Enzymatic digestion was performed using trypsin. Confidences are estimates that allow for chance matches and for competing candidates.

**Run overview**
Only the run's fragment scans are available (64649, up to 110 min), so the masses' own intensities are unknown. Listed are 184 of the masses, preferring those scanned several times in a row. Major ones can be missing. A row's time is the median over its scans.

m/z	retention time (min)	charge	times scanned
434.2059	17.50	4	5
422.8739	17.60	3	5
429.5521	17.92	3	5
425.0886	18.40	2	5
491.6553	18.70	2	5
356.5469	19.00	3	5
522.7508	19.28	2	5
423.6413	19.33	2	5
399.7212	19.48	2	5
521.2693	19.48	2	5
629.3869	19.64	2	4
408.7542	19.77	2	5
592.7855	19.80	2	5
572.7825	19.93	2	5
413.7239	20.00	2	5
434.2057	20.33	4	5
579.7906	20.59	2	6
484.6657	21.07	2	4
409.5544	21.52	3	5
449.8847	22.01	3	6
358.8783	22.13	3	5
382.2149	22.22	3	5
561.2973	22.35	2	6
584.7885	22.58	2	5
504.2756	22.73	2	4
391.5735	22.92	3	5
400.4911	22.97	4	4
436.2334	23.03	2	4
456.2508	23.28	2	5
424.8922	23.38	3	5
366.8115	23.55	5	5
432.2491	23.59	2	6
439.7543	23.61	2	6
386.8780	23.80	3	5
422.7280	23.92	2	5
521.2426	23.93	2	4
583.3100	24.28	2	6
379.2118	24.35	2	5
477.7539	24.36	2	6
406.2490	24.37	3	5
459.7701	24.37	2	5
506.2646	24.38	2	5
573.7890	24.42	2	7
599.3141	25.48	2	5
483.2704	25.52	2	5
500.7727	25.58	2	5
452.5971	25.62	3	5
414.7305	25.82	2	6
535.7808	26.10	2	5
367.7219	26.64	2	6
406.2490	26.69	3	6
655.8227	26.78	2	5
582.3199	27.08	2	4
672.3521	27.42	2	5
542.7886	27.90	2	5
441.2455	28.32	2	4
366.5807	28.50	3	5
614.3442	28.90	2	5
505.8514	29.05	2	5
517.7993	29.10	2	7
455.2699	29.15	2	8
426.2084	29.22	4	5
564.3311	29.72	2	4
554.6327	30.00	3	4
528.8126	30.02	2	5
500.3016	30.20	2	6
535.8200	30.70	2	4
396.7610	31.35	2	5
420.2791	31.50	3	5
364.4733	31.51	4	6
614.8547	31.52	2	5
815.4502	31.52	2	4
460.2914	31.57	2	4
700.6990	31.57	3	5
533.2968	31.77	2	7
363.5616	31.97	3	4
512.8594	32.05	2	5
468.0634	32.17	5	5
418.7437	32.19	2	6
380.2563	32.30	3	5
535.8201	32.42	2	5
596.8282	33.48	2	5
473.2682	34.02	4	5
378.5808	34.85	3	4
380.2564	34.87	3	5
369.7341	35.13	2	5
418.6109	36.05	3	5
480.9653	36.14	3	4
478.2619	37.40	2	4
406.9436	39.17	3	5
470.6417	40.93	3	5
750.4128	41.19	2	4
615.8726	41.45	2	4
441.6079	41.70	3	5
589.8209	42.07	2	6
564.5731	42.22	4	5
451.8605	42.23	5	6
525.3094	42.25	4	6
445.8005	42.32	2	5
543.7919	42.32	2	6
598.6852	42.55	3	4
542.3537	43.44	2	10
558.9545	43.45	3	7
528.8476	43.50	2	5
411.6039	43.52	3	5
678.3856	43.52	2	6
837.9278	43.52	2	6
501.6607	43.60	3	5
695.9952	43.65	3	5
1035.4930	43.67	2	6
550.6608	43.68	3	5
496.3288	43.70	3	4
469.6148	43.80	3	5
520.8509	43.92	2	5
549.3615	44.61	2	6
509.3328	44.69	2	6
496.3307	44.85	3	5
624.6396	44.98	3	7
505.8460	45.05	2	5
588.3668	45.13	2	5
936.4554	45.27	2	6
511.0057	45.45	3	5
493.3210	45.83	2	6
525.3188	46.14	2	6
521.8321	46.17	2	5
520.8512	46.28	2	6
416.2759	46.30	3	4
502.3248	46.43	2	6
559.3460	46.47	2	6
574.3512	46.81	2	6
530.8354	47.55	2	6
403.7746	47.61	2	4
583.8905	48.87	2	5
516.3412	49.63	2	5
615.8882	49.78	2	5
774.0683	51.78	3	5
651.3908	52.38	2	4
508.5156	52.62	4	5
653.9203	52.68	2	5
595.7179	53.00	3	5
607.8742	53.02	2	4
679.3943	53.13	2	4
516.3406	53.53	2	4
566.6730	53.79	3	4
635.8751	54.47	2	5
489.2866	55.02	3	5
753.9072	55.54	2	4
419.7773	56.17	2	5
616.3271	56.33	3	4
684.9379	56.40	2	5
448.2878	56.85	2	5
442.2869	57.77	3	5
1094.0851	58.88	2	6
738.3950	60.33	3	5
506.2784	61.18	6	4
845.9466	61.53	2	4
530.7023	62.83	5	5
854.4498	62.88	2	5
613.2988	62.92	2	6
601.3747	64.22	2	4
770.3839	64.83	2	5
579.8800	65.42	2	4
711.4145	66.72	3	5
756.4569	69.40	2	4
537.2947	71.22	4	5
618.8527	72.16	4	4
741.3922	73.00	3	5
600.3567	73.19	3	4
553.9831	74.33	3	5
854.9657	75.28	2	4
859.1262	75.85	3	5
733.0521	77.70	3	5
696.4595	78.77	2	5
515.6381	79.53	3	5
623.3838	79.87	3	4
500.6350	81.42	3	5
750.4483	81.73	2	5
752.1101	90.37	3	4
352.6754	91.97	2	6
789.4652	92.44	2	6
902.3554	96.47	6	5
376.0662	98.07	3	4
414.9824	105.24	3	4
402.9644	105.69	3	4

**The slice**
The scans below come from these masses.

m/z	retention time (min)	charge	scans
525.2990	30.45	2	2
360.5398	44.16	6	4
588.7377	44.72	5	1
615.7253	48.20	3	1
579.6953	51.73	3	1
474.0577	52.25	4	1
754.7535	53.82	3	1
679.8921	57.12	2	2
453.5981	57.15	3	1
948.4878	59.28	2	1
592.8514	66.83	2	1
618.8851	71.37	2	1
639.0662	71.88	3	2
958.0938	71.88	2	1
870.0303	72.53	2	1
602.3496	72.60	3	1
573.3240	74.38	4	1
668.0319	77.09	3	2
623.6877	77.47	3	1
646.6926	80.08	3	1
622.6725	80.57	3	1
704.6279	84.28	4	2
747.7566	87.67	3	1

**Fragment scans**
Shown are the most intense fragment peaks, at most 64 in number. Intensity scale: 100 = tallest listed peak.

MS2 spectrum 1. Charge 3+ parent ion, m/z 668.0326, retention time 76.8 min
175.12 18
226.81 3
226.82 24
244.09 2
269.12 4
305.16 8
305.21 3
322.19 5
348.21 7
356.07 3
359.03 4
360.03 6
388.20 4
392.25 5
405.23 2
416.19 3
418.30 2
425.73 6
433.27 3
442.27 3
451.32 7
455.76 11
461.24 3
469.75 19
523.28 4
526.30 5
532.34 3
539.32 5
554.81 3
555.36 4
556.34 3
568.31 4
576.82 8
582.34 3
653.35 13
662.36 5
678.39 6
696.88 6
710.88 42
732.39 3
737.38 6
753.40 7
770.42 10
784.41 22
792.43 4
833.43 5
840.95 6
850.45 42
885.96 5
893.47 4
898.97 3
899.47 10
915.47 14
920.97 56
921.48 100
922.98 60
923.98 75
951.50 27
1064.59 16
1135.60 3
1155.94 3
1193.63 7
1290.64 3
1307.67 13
Annotation: y1 +R 175.12; y2 +F 322.19; y4 +FI 582.34; y6 +GN 753.40; y7 +P 850.45; y7²⁺ 425.73; y8 +T 951.50; y9 +I 1064.59; y10 +E 1193.63; y11 +N 1307.67; y12²⁺ +R 732.39; b1 +(+304.21)-S 392.25; b2 +F 539.32; b3²⁺ +R 348.21; b4²⁺ +N 405.23; b5²⁺ +E 469.75; b6²⁺ +I 526.30; b7²⁺ +T 576.82; b10²⁺ +PGN 710.88; b11²⁺ +F 784.41; b12²⁺ +I 840.95; y2-NH3 305.16; y7-NH3 833.43; y11-NH3 1290.64; b3-NH3 678.39; b4-NH3 792.43; b5-NH3 921.48; b5-NH3²⁺ 461.24; b7-NH3 1135.60; b7-NH3²⁺ 568.31; precursor-NH3³⁺ 662.36; int(NE) 244.09; int(PGN) 269.12; int(PGNF) 416.19; tag ion 305.21
Match: (+304.21)-SFRNEITPGNFIFR
Est. probability: 99%
Other contenders: none close

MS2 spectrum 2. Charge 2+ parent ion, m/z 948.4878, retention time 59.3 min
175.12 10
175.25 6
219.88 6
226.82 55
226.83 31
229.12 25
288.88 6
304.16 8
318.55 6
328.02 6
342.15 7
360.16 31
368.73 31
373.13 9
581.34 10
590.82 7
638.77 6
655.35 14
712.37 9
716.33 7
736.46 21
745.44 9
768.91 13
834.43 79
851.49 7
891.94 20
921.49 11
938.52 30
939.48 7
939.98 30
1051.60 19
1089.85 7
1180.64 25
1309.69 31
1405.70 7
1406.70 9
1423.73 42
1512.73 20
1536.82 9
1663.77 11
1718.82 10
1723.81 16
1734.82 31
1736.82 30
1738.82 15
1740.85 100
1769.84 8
Annotation: y1 +R 175.12; y2 +E 304.16; y3 +K(+304.21) 736.46; y4 +D 851.49; y5 +S 938.52; y6 +L 1051.60; y7 +E 1180.64; y7²⁺ 590.82; y8 +E 1309.69; y8²⁺ 655.35; y9 +N 1423.73; y9²⁺ 712.37; y10 +L 1536.82; y10²⁺ 768.91; y11²⁺ +M 834.43; y12²⁺ +D 891.94; b2 +LD 229.12; b3 +M 360.16; b6 +LNE 716.33; y5-NH3 921.49; y9-NH3 1406.70; b3-H2O 342.15; precursor-H2O²⁺ 939.48; precursor-NH3²⁺ 939.98
Match: LDMLNEELSDK(+304.21)ER
Est. probability: 99%
Other contenders: none close

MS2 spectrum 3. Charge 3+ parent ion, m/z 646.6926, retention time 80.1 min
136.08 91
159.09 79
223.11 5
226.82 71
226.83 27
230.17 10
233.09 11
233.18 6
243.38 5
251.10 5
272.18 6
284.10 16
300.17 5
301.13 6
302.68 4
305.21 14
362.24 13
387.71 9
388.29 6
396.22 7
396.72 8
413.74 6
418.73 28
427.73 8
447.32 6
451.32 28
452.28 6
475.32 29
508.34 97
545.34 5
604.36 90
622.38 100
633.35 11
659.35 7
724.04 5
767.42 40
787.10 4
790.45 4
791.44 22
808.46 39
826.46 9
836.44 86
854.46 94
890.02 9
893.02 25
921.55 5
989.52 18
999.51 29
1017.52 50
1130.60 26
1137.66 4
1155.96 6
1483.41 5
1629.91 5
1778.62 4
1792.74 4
Annotation: y1 +K(+304.21) 451.32; y2 +G 508.34; y3 +N 622.38; y4 +W 808.46; y5 +L 921.55; b1 +(+304.21)-G 362.24; b2 +L 475.32; b3 +E 604.36; b4 +Y 767.42; b5 +S 854.46; b6 +Y 1017.52; b7 +L 1130.60; y4-H2O 790.45; y4-NH3 791.44; y4-NH3²⁺ 396.22; b5-H2O 836.44; b6-H2O 999.51; a2 447.32; a5 826.46; a6 989.52; int(YS-CO) 223.11; int(YS-H2O) 233.09; int(YS) 251.10; int(LW-CO) 272.18; int(LW) 300.17; int(WN) 301.13; immonium Y 136.08; immonium W 159.09; tag ion 305.21
Match: (+304.21)-GLEYSYLWNGK(+304.21)
Est. probability: 99%
Other contenders: none close

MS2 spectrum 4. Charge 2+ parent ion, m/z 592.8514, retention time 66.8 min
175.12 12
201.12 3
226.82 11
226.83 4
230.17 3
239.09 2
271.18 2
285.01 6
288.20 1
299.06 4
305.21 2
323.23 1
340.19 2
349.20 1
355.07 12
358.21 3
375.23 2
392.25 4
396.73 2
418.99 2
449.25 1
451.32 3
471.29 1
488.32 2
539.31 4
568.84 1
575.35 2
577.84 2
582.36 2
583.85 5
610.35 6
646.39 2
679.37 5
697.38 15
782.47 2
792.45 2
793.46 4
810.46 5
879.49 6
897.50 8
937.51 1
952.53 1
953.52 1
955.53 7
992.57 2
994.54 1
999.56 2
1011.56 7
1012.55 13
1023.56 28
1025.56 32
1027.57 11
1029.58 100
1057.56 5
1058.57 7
Annotation: y1 +R 175.12; y2 +L 288.20; y3 +S 375.23; y4 +L 488.32; y5 +S 575.35; y6 +A 646.39; y7 +F 793.46; b1 +(+304.21)-S 392.25; b2 +F 539.31; b3 +A 610.35; b4 +S 697.38; b5 +L 810.46; b6 +S 897.50; y2-NH3 271.18; y3-NH3 358.21; y4-NH3 471.29; b4-H2O 679.37; b5-H2O 792.45; b6-H2O 879.49; b7-H2O 992.57; a3 582.36; a5 782.47; precursor-H2O²⁺ 583.85; tag ion 305.21
Match: (+304.21)-SFASLSLR
Est. probability: 99%
Other contenders: none close

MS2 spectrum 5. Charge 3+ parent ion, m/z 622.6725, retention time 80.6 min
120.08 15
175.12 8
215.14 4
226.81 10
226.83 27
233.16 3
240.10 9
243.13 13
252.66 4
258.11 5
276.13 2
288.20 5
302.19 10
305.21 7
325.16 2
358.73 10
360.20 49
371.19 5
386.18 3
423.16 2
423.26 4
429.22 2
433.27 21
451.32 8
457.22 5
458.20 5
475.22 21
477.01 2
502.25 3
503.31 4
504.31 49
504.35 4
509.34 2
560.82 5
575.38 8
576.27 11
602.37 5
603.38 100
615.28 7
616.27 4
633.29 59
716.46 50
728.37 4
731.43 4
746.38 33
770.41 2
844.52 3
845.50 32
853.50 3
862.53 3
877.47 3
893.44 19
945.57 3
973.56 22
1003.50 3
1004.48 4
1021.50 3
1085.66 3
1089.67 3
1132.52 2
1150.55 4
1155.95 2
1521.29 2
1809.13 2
Annotation: y1 +R 175.12; y3 +GQ 360.20; y4 +N(+0.98) 475.22; y5 +T 576.27; y6 +G 633.29; y7 +L 746.38; y8 +F 893.44; y9 +Q 1021.50; y10 +E 1150.55; b1 +(+304.21)-Q 433.27; b2 +A 504.31; b3 +V 603.38; b4 +L 716.46; b5 +E 845.50; b6 +Q 973.56; y4-H2O 457.22; y4-NH3 458.20; y6-H2O 615.28; y6-NH3 616.27; y7-H2O 728.37; y9-H2O 1003.50; y9-NH3 1004.48; y9-H2O²⁺ 502.25; a3 575.38; int(LE-CO) 215.14; int(EQ-H2O) 240.10; int(LE) 243.13; int(EQ) 258.11; int(QF) 276.13; int(LEQ) 371.19; immonium F 120.08; tag ion 305.21
Match: (+304.21)-QAVLEQFLGTN(+0.98)GQR
Est. probability: 99%
Other contenders: none close

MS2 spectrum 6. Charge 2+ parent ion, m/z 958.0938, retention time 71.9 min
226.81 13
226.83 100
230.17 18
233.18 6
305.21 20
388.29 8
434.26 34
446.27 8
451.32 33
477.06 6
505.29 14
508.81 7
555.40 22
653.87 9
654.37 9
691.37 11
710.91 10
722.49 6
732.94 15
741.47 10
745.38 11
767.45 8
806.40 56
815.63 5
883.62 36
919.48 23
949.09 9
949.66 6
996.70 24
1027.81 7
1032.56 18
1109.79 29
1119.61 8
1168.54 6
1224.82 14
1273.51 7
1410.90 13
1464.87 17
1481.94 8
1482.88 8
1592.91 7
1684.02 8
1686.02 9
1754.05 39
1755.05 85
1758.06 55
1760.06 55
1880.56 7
Annotation: y1 +K(+304.21) 451.32; y2 +K(+304.21) 883.62; y3 +I 996.70; y4 +I 1109.79; y4²⁺ 555.40; y5 +D 1224.82; y6 +W 1410.90; y7 +A 1481.94; y7²⁺ 741.47; b1 +(+304.21)-E 434.26; b2 +A 505.29; b3 +W 691.37; b4 +D 806.40; b5 +I 919.48; b6 +I 1032.56; b7 +K(+304.21) 1464.87; b7²⁺ 732.94; precursor-H2O²⁺ 949.09; tag ion 305.21
Match: (+304.21)-EAWDIIK(+304.21)K(+304.21)
Est. probability: 99%
Other contenders: none close

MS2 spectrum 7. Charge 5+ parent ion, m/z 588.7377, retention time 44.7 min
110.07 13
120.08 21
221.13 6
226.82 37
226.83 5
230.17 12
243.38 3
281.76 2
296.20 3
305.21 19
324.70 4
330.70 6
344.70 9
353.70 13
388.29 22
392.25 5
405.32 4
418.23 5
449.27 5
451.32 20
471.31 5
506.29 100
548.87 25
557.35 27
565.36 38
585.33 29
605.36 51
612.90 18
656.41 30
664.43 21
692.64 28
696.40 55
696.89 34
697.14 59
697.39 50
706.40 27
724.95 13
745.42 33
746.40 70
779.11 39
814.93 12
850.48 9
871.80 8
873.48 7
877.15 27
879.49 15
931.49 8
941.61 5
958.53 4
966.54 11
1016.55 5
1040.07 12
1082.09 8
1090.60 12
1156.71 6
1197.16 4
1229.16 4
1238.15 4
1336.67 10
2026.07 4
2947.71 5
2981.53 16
Annotation: y1 +K(+304.21) 451.32; y2 +N 565.36; y3 +V 664.43; y4²⁺ +K(+304.21) 548.87; y5²⁺ +Q 612.90; y6²⁺ +S 656.41; y7²⁺ +H 724.95; y13³⁺ 696.40; y14³⁺ +F 745.42; y15³⁺ +T 779.11; b1 +(+304.21)-S 392.25; b2 +G 449.27; b3 +G 506.29; b4 +V 605.36; b5 +T 706.40; b12²⁺ 746.40; b13²⁺ +H 814.93; precursor-NH3⁵⁺ 585.33; immonium H 110.07; immonium F 120.08; tag ion 305.21
Match: (+304.21)-SGGVTFAARPQDHSQK(+304.21)VNK(+304.21)
Est. probability: 99%
Other contenders: none close

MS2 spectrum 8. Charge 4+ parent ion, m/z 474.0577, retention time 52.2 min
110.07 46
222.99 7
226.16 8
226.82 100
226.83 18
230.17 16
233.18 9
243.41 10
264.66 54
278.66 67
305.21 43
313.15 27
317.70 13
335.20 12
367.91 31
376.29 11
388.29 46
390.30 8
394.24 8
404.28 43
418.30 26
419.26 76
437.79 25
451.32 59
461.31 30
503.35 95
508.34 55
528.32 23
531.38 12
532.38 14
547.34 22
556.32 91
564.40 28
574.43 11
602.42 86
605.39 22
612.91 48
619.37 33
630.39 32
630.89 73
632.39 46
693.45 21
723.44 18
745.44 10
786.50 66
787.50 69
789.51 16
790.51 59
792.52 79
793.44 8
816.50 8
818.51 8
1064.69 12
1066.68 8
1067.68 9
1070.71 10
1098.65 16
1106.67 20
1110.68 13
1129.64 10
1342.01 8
Annotation: y1 +K(+304.21) 451.32; y1²⁺ 226.16; y2 +L 564.40; y3 +E 693.45; y4 +V 792.52; y5²⁺ +K(+304.21) 612.91; b1 +(+304.21)-N 419.26; b2 +H 556.32; b2²⁺ 278.66; b3²⁺ +I 335.20; b4³⁺ +K(+304.21) 367.91; a2 528.32; immonium H 110.07; tag ion 305.21
Match: (+304.21)-NHIK(+304.21)VELK(+304.21)
Est. probability: 99%
Other contenders: none close

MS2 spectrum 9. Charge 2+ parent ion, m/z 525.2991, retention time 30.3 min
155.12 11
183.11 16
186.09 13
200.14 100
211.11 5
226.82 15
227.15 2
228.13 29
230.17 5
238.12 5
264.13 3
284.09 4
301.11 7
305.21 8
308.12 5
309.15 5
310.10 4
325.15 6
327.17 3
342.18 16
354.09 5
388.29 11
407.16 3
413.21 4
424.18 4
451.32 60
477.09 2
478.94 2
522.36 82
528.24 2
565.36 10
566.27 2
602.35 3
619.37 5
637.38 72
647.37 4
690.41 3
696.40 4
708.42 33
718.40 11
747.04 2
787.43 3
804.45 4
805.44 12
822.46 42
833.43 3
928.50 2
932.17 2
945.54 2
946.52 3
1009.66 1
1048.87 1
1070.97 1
Annotation: y1 +K(+304.21) 451.32; y2 +A 522.36; y3 +D 637.38; y4 +A 708.42; y5 +N 822.46; b2 +NI 228.13; b3 +N 342.18; b4 +A 413.21; b5 +D 528.24; y3-H2O 619.37; y4-H2O 690.41; y5-H2O 804.45; y5-NH3 805.44; b2-NH3 211.11; b3-NH3 325.15; a2 200.14; int(NA) 186.09; int(NAD) 301.11; tag ion 305.21
Match: NINADAK(+304.21)
Est. probability: 98%
Other contenders: none close

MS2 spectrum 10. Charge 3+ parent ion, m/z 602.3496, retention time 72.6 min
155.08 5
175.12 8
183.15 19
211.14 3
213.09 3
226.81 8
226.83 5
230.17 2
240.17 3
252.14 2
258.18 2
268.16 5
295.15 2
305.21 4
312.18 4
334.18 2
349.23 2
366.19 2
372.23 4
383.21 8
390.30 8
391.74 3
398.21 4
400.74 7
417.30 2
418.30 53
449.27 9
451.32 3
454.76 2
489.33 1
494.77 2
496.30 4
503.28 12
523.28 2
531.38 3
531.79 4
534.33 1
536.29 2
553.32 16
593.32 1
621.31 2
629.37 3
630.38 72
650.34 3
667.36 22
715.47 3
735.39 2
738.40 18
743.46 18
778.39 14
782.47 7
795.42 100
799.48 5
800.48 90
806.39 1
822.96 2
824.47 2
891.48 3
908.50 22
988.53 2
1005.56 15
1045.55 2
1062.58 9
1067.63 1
Annotation: y1 +R 175.12; y2 +H 312.18; y3 +A 383.21; y4 +L 496.30; y5 +G 553.32; y6 +N 667.36; y6²⁺ 334.18; y7 +A 738.40; y8 +G 795.42; y8²⁺ 398.21; y9 +I 908.50; y9²⁺ 454.76; y10 +P 1005.56; y10²⁺ 503.28; y11 +G 1062.58; y11²⁺ 531.79; b1 +(+304.21)-L 418.30; b3 +PD 630.38; b4 +L 743.46; b5 +G 800.48; y2-NH3 295.15; y3-NH3 366.19; y5-NH3 536.29; y6-NH3 650.34; y8-NH3 778.39; y9-NH3 891.48; y10-NH3 988.53; y10-NH3²⁺ 494.77; y11-NH3 1045.55; y11-NH3²⁺ 523.28; b5-H2O 782.47; a1 390.30; a4 715.47; int(GP) 155.08; int(PI-CO) 183.15; int(PI) 211.14; int(PD) 213.09; int(LGP) 268.16; tag ion 305.21
Match: (+304.21)-LPDLGPIGANGLAHR
Est. probability: 99%
Other contenders: none close

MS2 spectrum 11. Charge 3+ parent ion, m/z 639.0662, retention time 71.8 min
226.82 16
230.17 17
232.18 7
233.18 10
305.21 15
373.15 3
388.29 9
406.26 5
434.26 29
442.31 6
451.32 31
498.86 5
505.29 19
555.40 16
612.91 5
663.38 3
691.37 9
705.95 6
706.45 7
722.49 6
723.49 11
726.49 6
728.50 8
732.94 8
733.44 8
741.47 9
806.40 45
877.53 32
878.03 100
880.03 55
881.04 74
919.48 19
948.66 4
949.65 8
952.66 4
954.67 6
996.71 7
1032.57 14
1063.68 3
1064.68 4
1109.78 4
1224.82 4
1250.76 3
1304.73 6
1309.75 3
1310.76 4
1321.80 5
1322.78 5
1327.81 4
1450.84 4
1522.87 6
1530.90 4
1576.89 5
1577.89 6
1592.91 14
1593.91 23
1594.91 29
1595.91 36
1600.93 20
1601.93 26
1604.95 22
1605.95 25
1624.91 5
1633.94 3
Same neutral mass as scan 6, at another charge and at about the same time. Recurring here: scan 6's b6, b7²⁺, y1, y3, y4, y4²⁺, y5 and y7²⁺.
Annotation: y1 +K(+304.21) 451.32; y2²⁺ +K(+304.21) 442.31; y3 +I 996.71; y3²⁺ 498.86; y4 +I 1109.78; y4²⁺ 555.40; y5 +D 1224.82; y5²⁺ 612.91; y6²⁺ +W 705.95; y7²⁺ +A 741.47; b1 +(+304.21)-E 434.26; b2 +A 505.29; b3 +W 691.37; b4 +D 806.40; b5 +I 919.48; b6 +I 1032.57; b7²⁺ +K(+304.21) 732.94; a1 406.26; a3 663.38; int(AWD) 373.15; tag ion 305.21; y6²⁺+i 706.45; b7²⁺+i 733.44
Match: (+304.21)-EAWDIIK(+304.21)K(+304.21)
Est. probability: 99%
Other contenders: none close

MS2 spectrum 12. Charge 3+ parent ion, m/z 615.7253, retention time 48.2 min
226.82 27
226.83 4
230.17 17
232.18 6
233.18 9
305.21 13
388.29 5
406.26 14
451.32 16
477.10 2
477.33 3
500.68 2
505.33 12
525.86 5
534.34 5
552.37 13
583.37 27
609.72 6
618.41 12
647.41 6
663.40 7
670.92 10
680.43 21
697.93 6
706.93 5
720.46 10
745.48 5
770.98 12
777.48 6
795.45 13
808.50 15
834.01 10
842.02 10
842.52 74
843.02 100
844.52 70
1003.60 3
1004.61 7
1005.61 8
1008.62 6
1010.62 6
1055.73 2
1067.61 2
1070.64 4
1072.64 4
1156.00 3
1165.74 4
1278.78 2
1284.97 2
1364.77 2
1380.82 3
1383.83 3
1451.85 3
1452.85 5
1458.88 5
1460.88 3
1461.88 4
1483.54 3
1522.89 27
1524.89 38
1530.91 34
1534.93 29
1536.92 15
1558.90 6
Annotation: y1 +K(+304.21) 451.32; y2 +T 552.37; y3 +Q 680.43; y4 +D 795.45; y6²⁺ +LK(+304.21) 670.92; y7²⁺ +V 720.46; b1 +(+304.21)-T 406.26; b2 +V 505.33; b3 +L 618.41; b4²⁺ +K(+304.21) 525.86; b5 +D 1165.74; b5²⁺ 583.37; b6²⁺ +Q 647.41; b7²⁺ +T 697.93; y3-NH3 663.40; a2 477.33; precursor-H2O³⁺ 609.72; tag ion 305.21
Match: (+304.21)-TVLK(+304.21)DQTK(+304.21)
Est. probability: 99%
Other contenders: none close

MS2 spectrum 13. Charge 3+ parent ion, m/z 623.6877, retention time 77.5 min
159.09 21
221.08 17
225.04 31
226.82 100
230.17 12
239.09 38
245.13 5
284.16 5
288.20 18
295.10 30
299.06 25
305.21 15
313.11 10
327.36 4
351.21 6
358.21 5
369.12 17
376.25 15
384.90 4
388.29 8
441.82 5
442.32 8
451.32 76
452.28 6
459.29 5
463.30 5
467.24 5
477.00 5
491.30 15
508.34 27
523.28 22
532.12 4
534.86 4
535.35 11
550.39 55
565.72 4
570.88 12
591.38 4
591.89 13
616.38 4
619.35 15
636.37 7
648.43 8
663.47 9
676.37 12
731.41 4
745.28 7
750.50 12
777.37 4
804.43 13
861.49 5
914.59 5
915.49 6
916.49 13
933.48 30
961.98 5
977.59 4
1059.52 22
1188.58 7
Annotation: y1 +K(+304.21) 451.32; y2 +V 550.39; y3 +I 663.47; y4 +S 750.50; b1 +(+304.21)-W 491.30; b2 +Q 619.35; b3 +G 676.37; b4 +Q 804.43; b5 +E 933.48; b7-H2O 1188.58; a1 463.30; immonium W 159.09; tag ion 305.21
Match: (+304.21)-WQGQEWSIVK(+304.21)
Est. probability: 99%
Other contenders: none close

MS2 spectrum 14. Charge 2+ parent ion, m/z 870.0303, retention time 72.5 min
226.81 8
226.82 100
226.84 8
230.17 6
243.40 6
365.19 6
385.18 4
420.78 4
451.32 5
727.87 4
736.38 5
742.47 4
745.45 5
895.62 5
Annotation: none made
Match: no peptide assigned

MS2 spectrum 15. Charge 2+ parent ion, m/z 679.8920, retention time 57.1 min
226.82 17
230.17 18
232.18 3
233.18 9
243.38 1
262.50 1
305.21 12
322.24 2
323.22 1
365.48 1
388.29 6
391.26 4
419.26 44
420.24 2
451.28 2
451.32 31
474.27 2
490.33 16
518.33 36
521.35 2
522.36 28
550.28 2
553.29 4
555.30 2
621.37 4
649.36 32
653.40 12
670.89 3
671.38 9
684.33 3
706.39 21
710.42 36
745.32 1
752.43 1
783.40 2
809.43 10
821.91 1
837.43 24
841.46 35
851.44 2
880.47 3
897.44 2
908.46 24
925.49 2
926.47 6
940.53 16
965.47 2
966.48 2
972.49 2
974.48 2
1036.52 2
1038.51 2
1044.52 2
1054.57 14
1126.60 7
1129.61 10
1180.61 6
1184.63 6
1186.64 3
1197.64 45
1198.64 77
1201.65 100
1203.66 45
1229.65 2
Annotation: y1 +K(+304.21) 451.32; y2 +A 522.36; y3 +M 653.40; y4 +G 710.42; y5 +M 841.46; y6 +V 940.53; b1 +(+304.21)-N 419.26; b2 +V 518.33; b3 +M 649.36; b4 +G 706.39; b5 +M 837.43; b6 +A 908.46; a1 391.26; a2 490.33; a3 621.37; a5 809.43; a6 880.47; precursor-H2O²⁺ 670.89; precursor-NH3²⁺ 671.38; tag ion 305.21
Match: (+304.21)-NVMGMAK(+304.21)
Est. probability: 99%
Other contenders: none close

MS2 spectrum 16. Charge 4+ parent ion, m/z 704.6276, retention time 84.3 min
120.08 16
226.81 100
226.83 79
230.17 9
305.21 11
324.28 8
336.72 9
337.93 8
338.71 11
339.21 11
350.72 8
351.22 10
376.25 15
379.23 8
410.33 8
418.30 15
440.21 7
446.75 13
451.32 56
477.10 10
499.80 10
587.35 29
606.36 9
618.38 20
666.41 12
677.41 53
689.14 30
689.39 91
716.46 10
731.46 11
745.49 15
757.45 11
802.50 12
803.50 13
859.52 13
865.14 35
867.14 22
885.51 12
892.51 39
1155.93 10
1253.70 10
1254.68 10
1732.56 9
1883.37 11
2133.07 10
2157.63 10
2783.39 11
Annotation: y1 +K(+304.21) 451.32; y3 +PE 677.41; y3²⁺ 339.21; b1 +(+304.21)-A 376.25; b3 +PN 587.35; b5 +LG 757.45; b6 +Q 885.51; int(PNLD) 440.21; immonium F 120.08; tag ion 305.21
Match: (+304.21)-APNLGQLYGFYGNPNLDPEK(+304.21)
Est. probability: 90%
Other contenders: none close

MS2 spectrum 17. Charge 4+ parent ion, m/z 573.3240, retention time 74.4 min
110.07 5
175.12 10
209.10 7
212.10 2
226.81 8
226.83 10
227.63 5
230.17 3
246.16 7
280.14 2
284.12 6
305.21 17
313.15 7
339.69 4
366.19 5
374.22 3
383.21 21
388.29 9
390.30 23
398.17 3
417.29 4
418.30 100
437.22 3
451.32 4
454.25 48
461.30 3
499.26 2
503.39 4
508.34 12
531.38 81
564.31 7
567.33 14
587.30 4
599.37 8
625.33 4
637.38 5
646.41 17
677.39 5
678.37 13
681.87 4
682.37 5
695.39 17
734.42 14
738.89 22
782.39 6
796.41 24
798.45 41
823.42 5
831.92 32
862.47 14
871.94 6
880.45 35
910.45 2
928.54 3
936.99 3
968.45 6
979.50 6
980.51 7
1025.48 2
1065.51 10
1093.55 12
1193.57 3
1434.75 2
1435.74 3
Annotation: y1 +R 175.12; y2 +A 246.16; y3 +H 383.21; y4 +A 454.25; y4²⁺ 227.63; y5 +I 567.33; y6 +Q 695.39; y9 +PWD 1093.55; y10²⁺ +R 625.33; y11²⁺ +L 681.87; y12²⁺ +N 738.89; y13²⁺ +D 796.41; y14²⁺ +A 831.92; y15²⁺ +P 880.45; y15³⁺ 587.30; y16²⁺ +L 936.99; b1 +(+304.21)-I 418.30; b2 +L 531.38; b6 928.54; b8²⁺ +LR 599.37; b11²⁺ +PWD 798.45; b12²⁺ +Q 862.47; b15³⁺ +IAH 682.37; y3-NH3 366.19; y4-NH3 437.22; y6-NH3 678.37; y6-NH3²⁺ 339.69; y14-NH3²⁺ 823.42; y15-NH3²⁺ 871.94; a1 390.30; a2 503.39; int(AH) 209.10; int(AHA) 280.14; int(PAD) 284.12; int(PADN) 398.17; int(DNLR) 499.26; immonium H 110.07; tag ion 305.21
Match: (+304.21)-ILPADNLRPWDQIAHAR
Est. probability: 99%
Other contenders: none close

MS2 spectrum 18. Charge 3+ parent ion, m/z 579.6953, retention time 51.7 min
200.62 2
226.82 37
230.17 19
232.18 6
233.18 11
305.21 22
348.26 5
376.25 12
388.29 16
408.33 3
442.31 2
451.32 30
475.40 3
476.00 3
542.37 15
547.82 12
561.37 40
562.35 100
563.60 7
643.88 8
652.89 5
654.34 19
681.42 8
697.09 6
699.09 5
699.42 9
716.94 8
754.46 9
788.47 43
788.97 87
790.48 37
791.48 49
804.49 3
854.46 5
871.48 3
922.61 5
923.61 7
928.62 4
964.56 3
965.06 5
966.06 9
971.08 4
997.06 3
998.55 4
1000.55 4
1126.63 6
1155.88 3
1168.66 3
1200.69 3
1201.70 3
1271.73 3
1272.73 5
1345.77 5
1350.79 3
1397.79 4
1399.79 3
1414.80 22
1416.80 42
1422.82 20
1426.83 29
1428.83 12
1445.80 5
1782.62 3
Annotation: y1 +K(+304.21) 451.32; y2²⁺ +K(+304.21) 442.31; y4²⁺ +SL 542.37; y6²⁺ +YD 681.42; b1 +(+304.21)-A 376.25; b3 +YD 654.34; b5 +SL 854.46; b6²⁺ +K(+304.21) 643.88; a1 348.26; tag ion 305.21
Match: (+304.21)-AYDSLK(+304.21)K(+304.21)
Est. probability: 40%
Other contenders: none close

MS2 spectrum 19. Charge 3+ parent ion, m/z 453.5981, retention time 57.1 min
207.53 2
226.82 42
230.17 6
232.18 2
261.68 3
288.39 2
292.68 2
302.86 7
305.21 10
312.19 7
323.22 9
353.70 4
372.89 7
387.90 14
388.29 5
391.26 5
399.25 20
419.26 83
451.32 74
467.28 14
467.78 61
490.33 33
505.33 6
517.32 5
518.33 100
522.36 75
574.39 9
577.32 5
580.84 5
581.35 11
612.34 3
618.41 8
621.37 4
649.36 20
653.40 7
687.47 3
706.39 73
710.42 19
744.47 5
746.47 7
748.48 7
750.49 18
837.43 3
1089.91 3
Same neutral mass as scan 15, in a different charge state and at about the same time. The peaks in common include that scan's b2, b3, b4, b5, y1, y2, y3 and y4.
Annotation: y1 +K(+304.21) 451.32; y2 +A 522.36; y2²⁺ 261.68; y3 +M 653.40; y4 +G 710.42; b1 +(+304.21)-N 419.26; b2 +V 518.33; b3 +M 649.36; b4 +G 706.39; b5 +M 837.43; y2-NH3 505.33; a1 391.26; a2 490.33; a3 621.37; tag ion 305.21
Match: (+304.21)-NVMGMAK(+304.21)
Est. probability: 99%
Other contenders: none close

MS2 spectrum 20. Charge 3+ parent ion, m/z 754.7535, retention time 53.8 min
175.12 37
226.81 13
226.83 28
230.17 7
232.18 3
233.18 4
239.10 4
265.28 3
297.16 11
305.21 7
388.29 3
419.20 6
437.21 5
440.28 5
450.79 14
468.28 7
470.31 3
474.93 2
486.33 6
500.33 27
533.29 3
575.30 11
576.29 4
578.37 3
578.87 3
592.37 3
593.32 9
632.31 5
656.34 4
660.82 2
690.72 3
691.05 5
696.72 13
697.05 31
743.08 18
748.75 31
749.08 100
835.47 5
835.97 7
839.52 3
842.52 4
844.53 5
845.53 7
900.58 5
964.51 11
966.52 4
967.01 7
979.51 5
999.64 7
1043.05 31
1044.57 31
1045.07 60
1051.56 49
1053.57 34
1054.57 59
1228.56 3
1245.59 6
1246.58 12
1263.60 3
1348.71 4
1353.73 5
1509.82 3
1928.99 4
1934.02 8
Annotation: y1 +R 175.12; y3 +FD 437.21; y4 +R 593.32; y4²⁺ 297.16; y12 1263.60; y12²⁺ 632.31; b1 +(+304.21)-Y 468.28; b2 +K(+304.21) 900.58; b2²⁺ 450.79; b3 +V 999.64; b3²⁺ 500.33; b5²⁺ +PS 592.37; b11²⁺ 835.47; b14²⁺ +RFD 1044.57; y3-H2O 419.20; y4-H2O 575.30; y12-H2O 1245.59; y12-NH3 1246.58; a1 440.28; precursor-H2O³⁺ 748.75; precursor-NH3³⁺ 749.08; tag ion 305.21; b11²⁺+i 835.97; b14²⁺+i 1045.07
Match: (+304.21)-YK(+304.21)VPSGGSLGDRFDR
Est. probability: 99%
Other contenders: none close

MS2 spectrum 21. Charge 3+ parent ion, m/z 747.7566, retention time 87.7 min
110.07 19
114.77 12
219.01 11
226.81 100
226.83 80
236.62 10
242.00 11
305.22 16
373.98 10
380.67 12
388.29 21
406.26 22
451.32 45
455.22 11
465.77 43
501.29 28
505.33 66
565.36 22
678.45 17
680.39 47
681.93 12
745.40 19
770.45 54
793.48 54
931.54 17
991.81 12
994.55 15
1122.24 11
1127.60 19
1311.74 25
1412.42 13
Annotation: y7 770.45; y10 +EID 1127.60; y12 +AI 1311.74; b2 +(+304.21)-LF 565.36; b3 +D 680.39; b4 +I 793.48; b5²⁺ +H 465.77; b6²⁺ +A 501.29; int(EIDP) 455.22; immonium H 110.07; tag ion 305.22
Match: (+304.21)-LFDIHAIEIDPVLTANR
Est. probability: 90%
Other contenders: none close

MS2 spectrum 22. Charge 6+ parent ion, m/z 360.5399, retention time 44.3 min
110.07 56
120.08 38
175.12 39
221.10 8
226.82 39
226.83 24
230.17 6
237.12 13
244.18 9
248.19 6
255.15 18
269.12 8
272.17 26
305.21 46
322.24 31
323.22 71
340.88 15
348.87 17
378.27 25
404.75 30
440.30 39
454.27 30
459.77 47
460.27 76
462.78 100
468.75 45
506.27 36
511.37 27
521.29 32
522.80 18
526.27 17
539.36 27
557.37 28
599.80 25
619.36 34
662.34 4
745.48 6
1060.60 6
Annotation: none made
Match: unknown

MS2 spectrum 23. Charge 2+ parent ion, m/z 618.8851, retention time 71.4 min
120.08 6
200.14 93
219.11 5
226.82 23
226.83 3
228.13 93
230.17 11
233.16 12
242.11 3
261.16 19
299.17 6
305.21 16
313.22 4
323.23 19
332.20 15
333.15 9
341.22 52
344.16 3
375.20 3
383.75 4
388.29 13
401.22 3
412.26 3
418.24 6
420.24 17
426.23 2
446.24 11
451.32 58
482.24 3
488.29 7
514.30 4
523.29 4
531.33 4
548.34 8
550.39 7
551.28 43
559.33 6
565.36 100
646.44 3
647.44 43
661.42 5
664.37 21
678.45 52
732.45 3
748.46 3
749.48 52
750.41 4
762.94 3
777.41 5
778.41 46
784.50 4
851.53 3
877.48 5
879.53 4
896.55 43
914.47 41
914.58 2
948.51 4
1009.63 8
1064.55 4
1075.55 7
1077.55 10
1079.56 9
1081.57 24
Annotation: y1 +K(+304.21) 451.32; y2 +N 565.36; y3 +I 678.45; y4 +A 749.48; y5 +F 896.55; y6 +I 1009.63; b2 +NI 228.13; b3 +I 341.22; b4 +F 488.29; b5 +A 559.33; y2-NH3 548.34; y3-NH3 661.42; y4-NH3 732.45; y5-NH3 879.53; a2 200.14; a3 313.22; a5 531.33; int(FA) 219.11; int(IF-CO) 233.16; int(IF) 261.16; int(AIN) 299.17; int(IFA) 332.20; int(FAIN) 446.24; immonium F 120.08; tag ion 305.21
Match: NIIFAINK(+304.21)
Est. probability: 99%
Other contenders: none close

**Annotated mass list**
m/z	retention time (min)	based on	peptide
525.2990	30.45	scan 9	NINADAK(+304.21)
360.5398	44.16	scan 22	no label
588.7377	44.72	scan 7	(+304.21)-SGGVTFAARPQDHSQK(+304.21)VNK(+304.21)
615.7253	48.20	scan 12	(+304.21)-TVLK(+304.21)DQTK(+304.21)
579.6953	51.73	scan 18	(+304.21)-AYDSLK(+304.21)K(+304.21) (only a guess)
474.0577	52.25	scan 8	(+304.21)-NHIK(+304.21)VELK(+304.21)
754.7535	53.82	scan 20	(+304.21)-YK(+304.21)VPSGGSLGDRFDR
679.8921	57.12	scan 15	(+304.21)-NVMGMAK(+304.21)
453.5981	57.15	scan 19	(+304.21)-NVMGMAK(+304.21)
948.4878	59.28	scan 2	LDMLNEELSDK(+304.21)ER
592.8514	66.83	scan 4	(+304.21)-SFASLSLR
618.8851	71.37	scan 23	NIIFAINK(+304.21)
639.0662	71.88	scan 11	(+304.21)-EAWDIIK(+304.21)K(+304.21)
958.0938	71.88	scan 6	(+304.21)-EAWDIIK(+304.21)K(+304.21)
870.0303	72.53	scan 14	no label
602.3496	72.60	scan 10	(+304.21)-LPDLGPIGANGLAHR
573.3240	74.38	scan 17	(+304.21)-ILPADNLRPWDQIAHAR
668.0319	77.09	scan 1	(+304.21)-SFRNEITPGNFIFR
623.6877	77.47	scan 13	(+304.21)-WQGQEWSIVK(+304.21)
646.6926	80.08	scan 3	(+304.21)-GLEYSYLWNGK(+304.21)
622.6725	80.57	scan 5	(+304.21)-QAVLEQFLGTN(+0.98)GQR
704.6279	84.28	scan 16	(+304.21)-APNLGQLYGFYGNPNLDPEK(+304.21)
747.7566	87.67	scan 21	(+304.21)-LFDIHAIEIDPVLTANR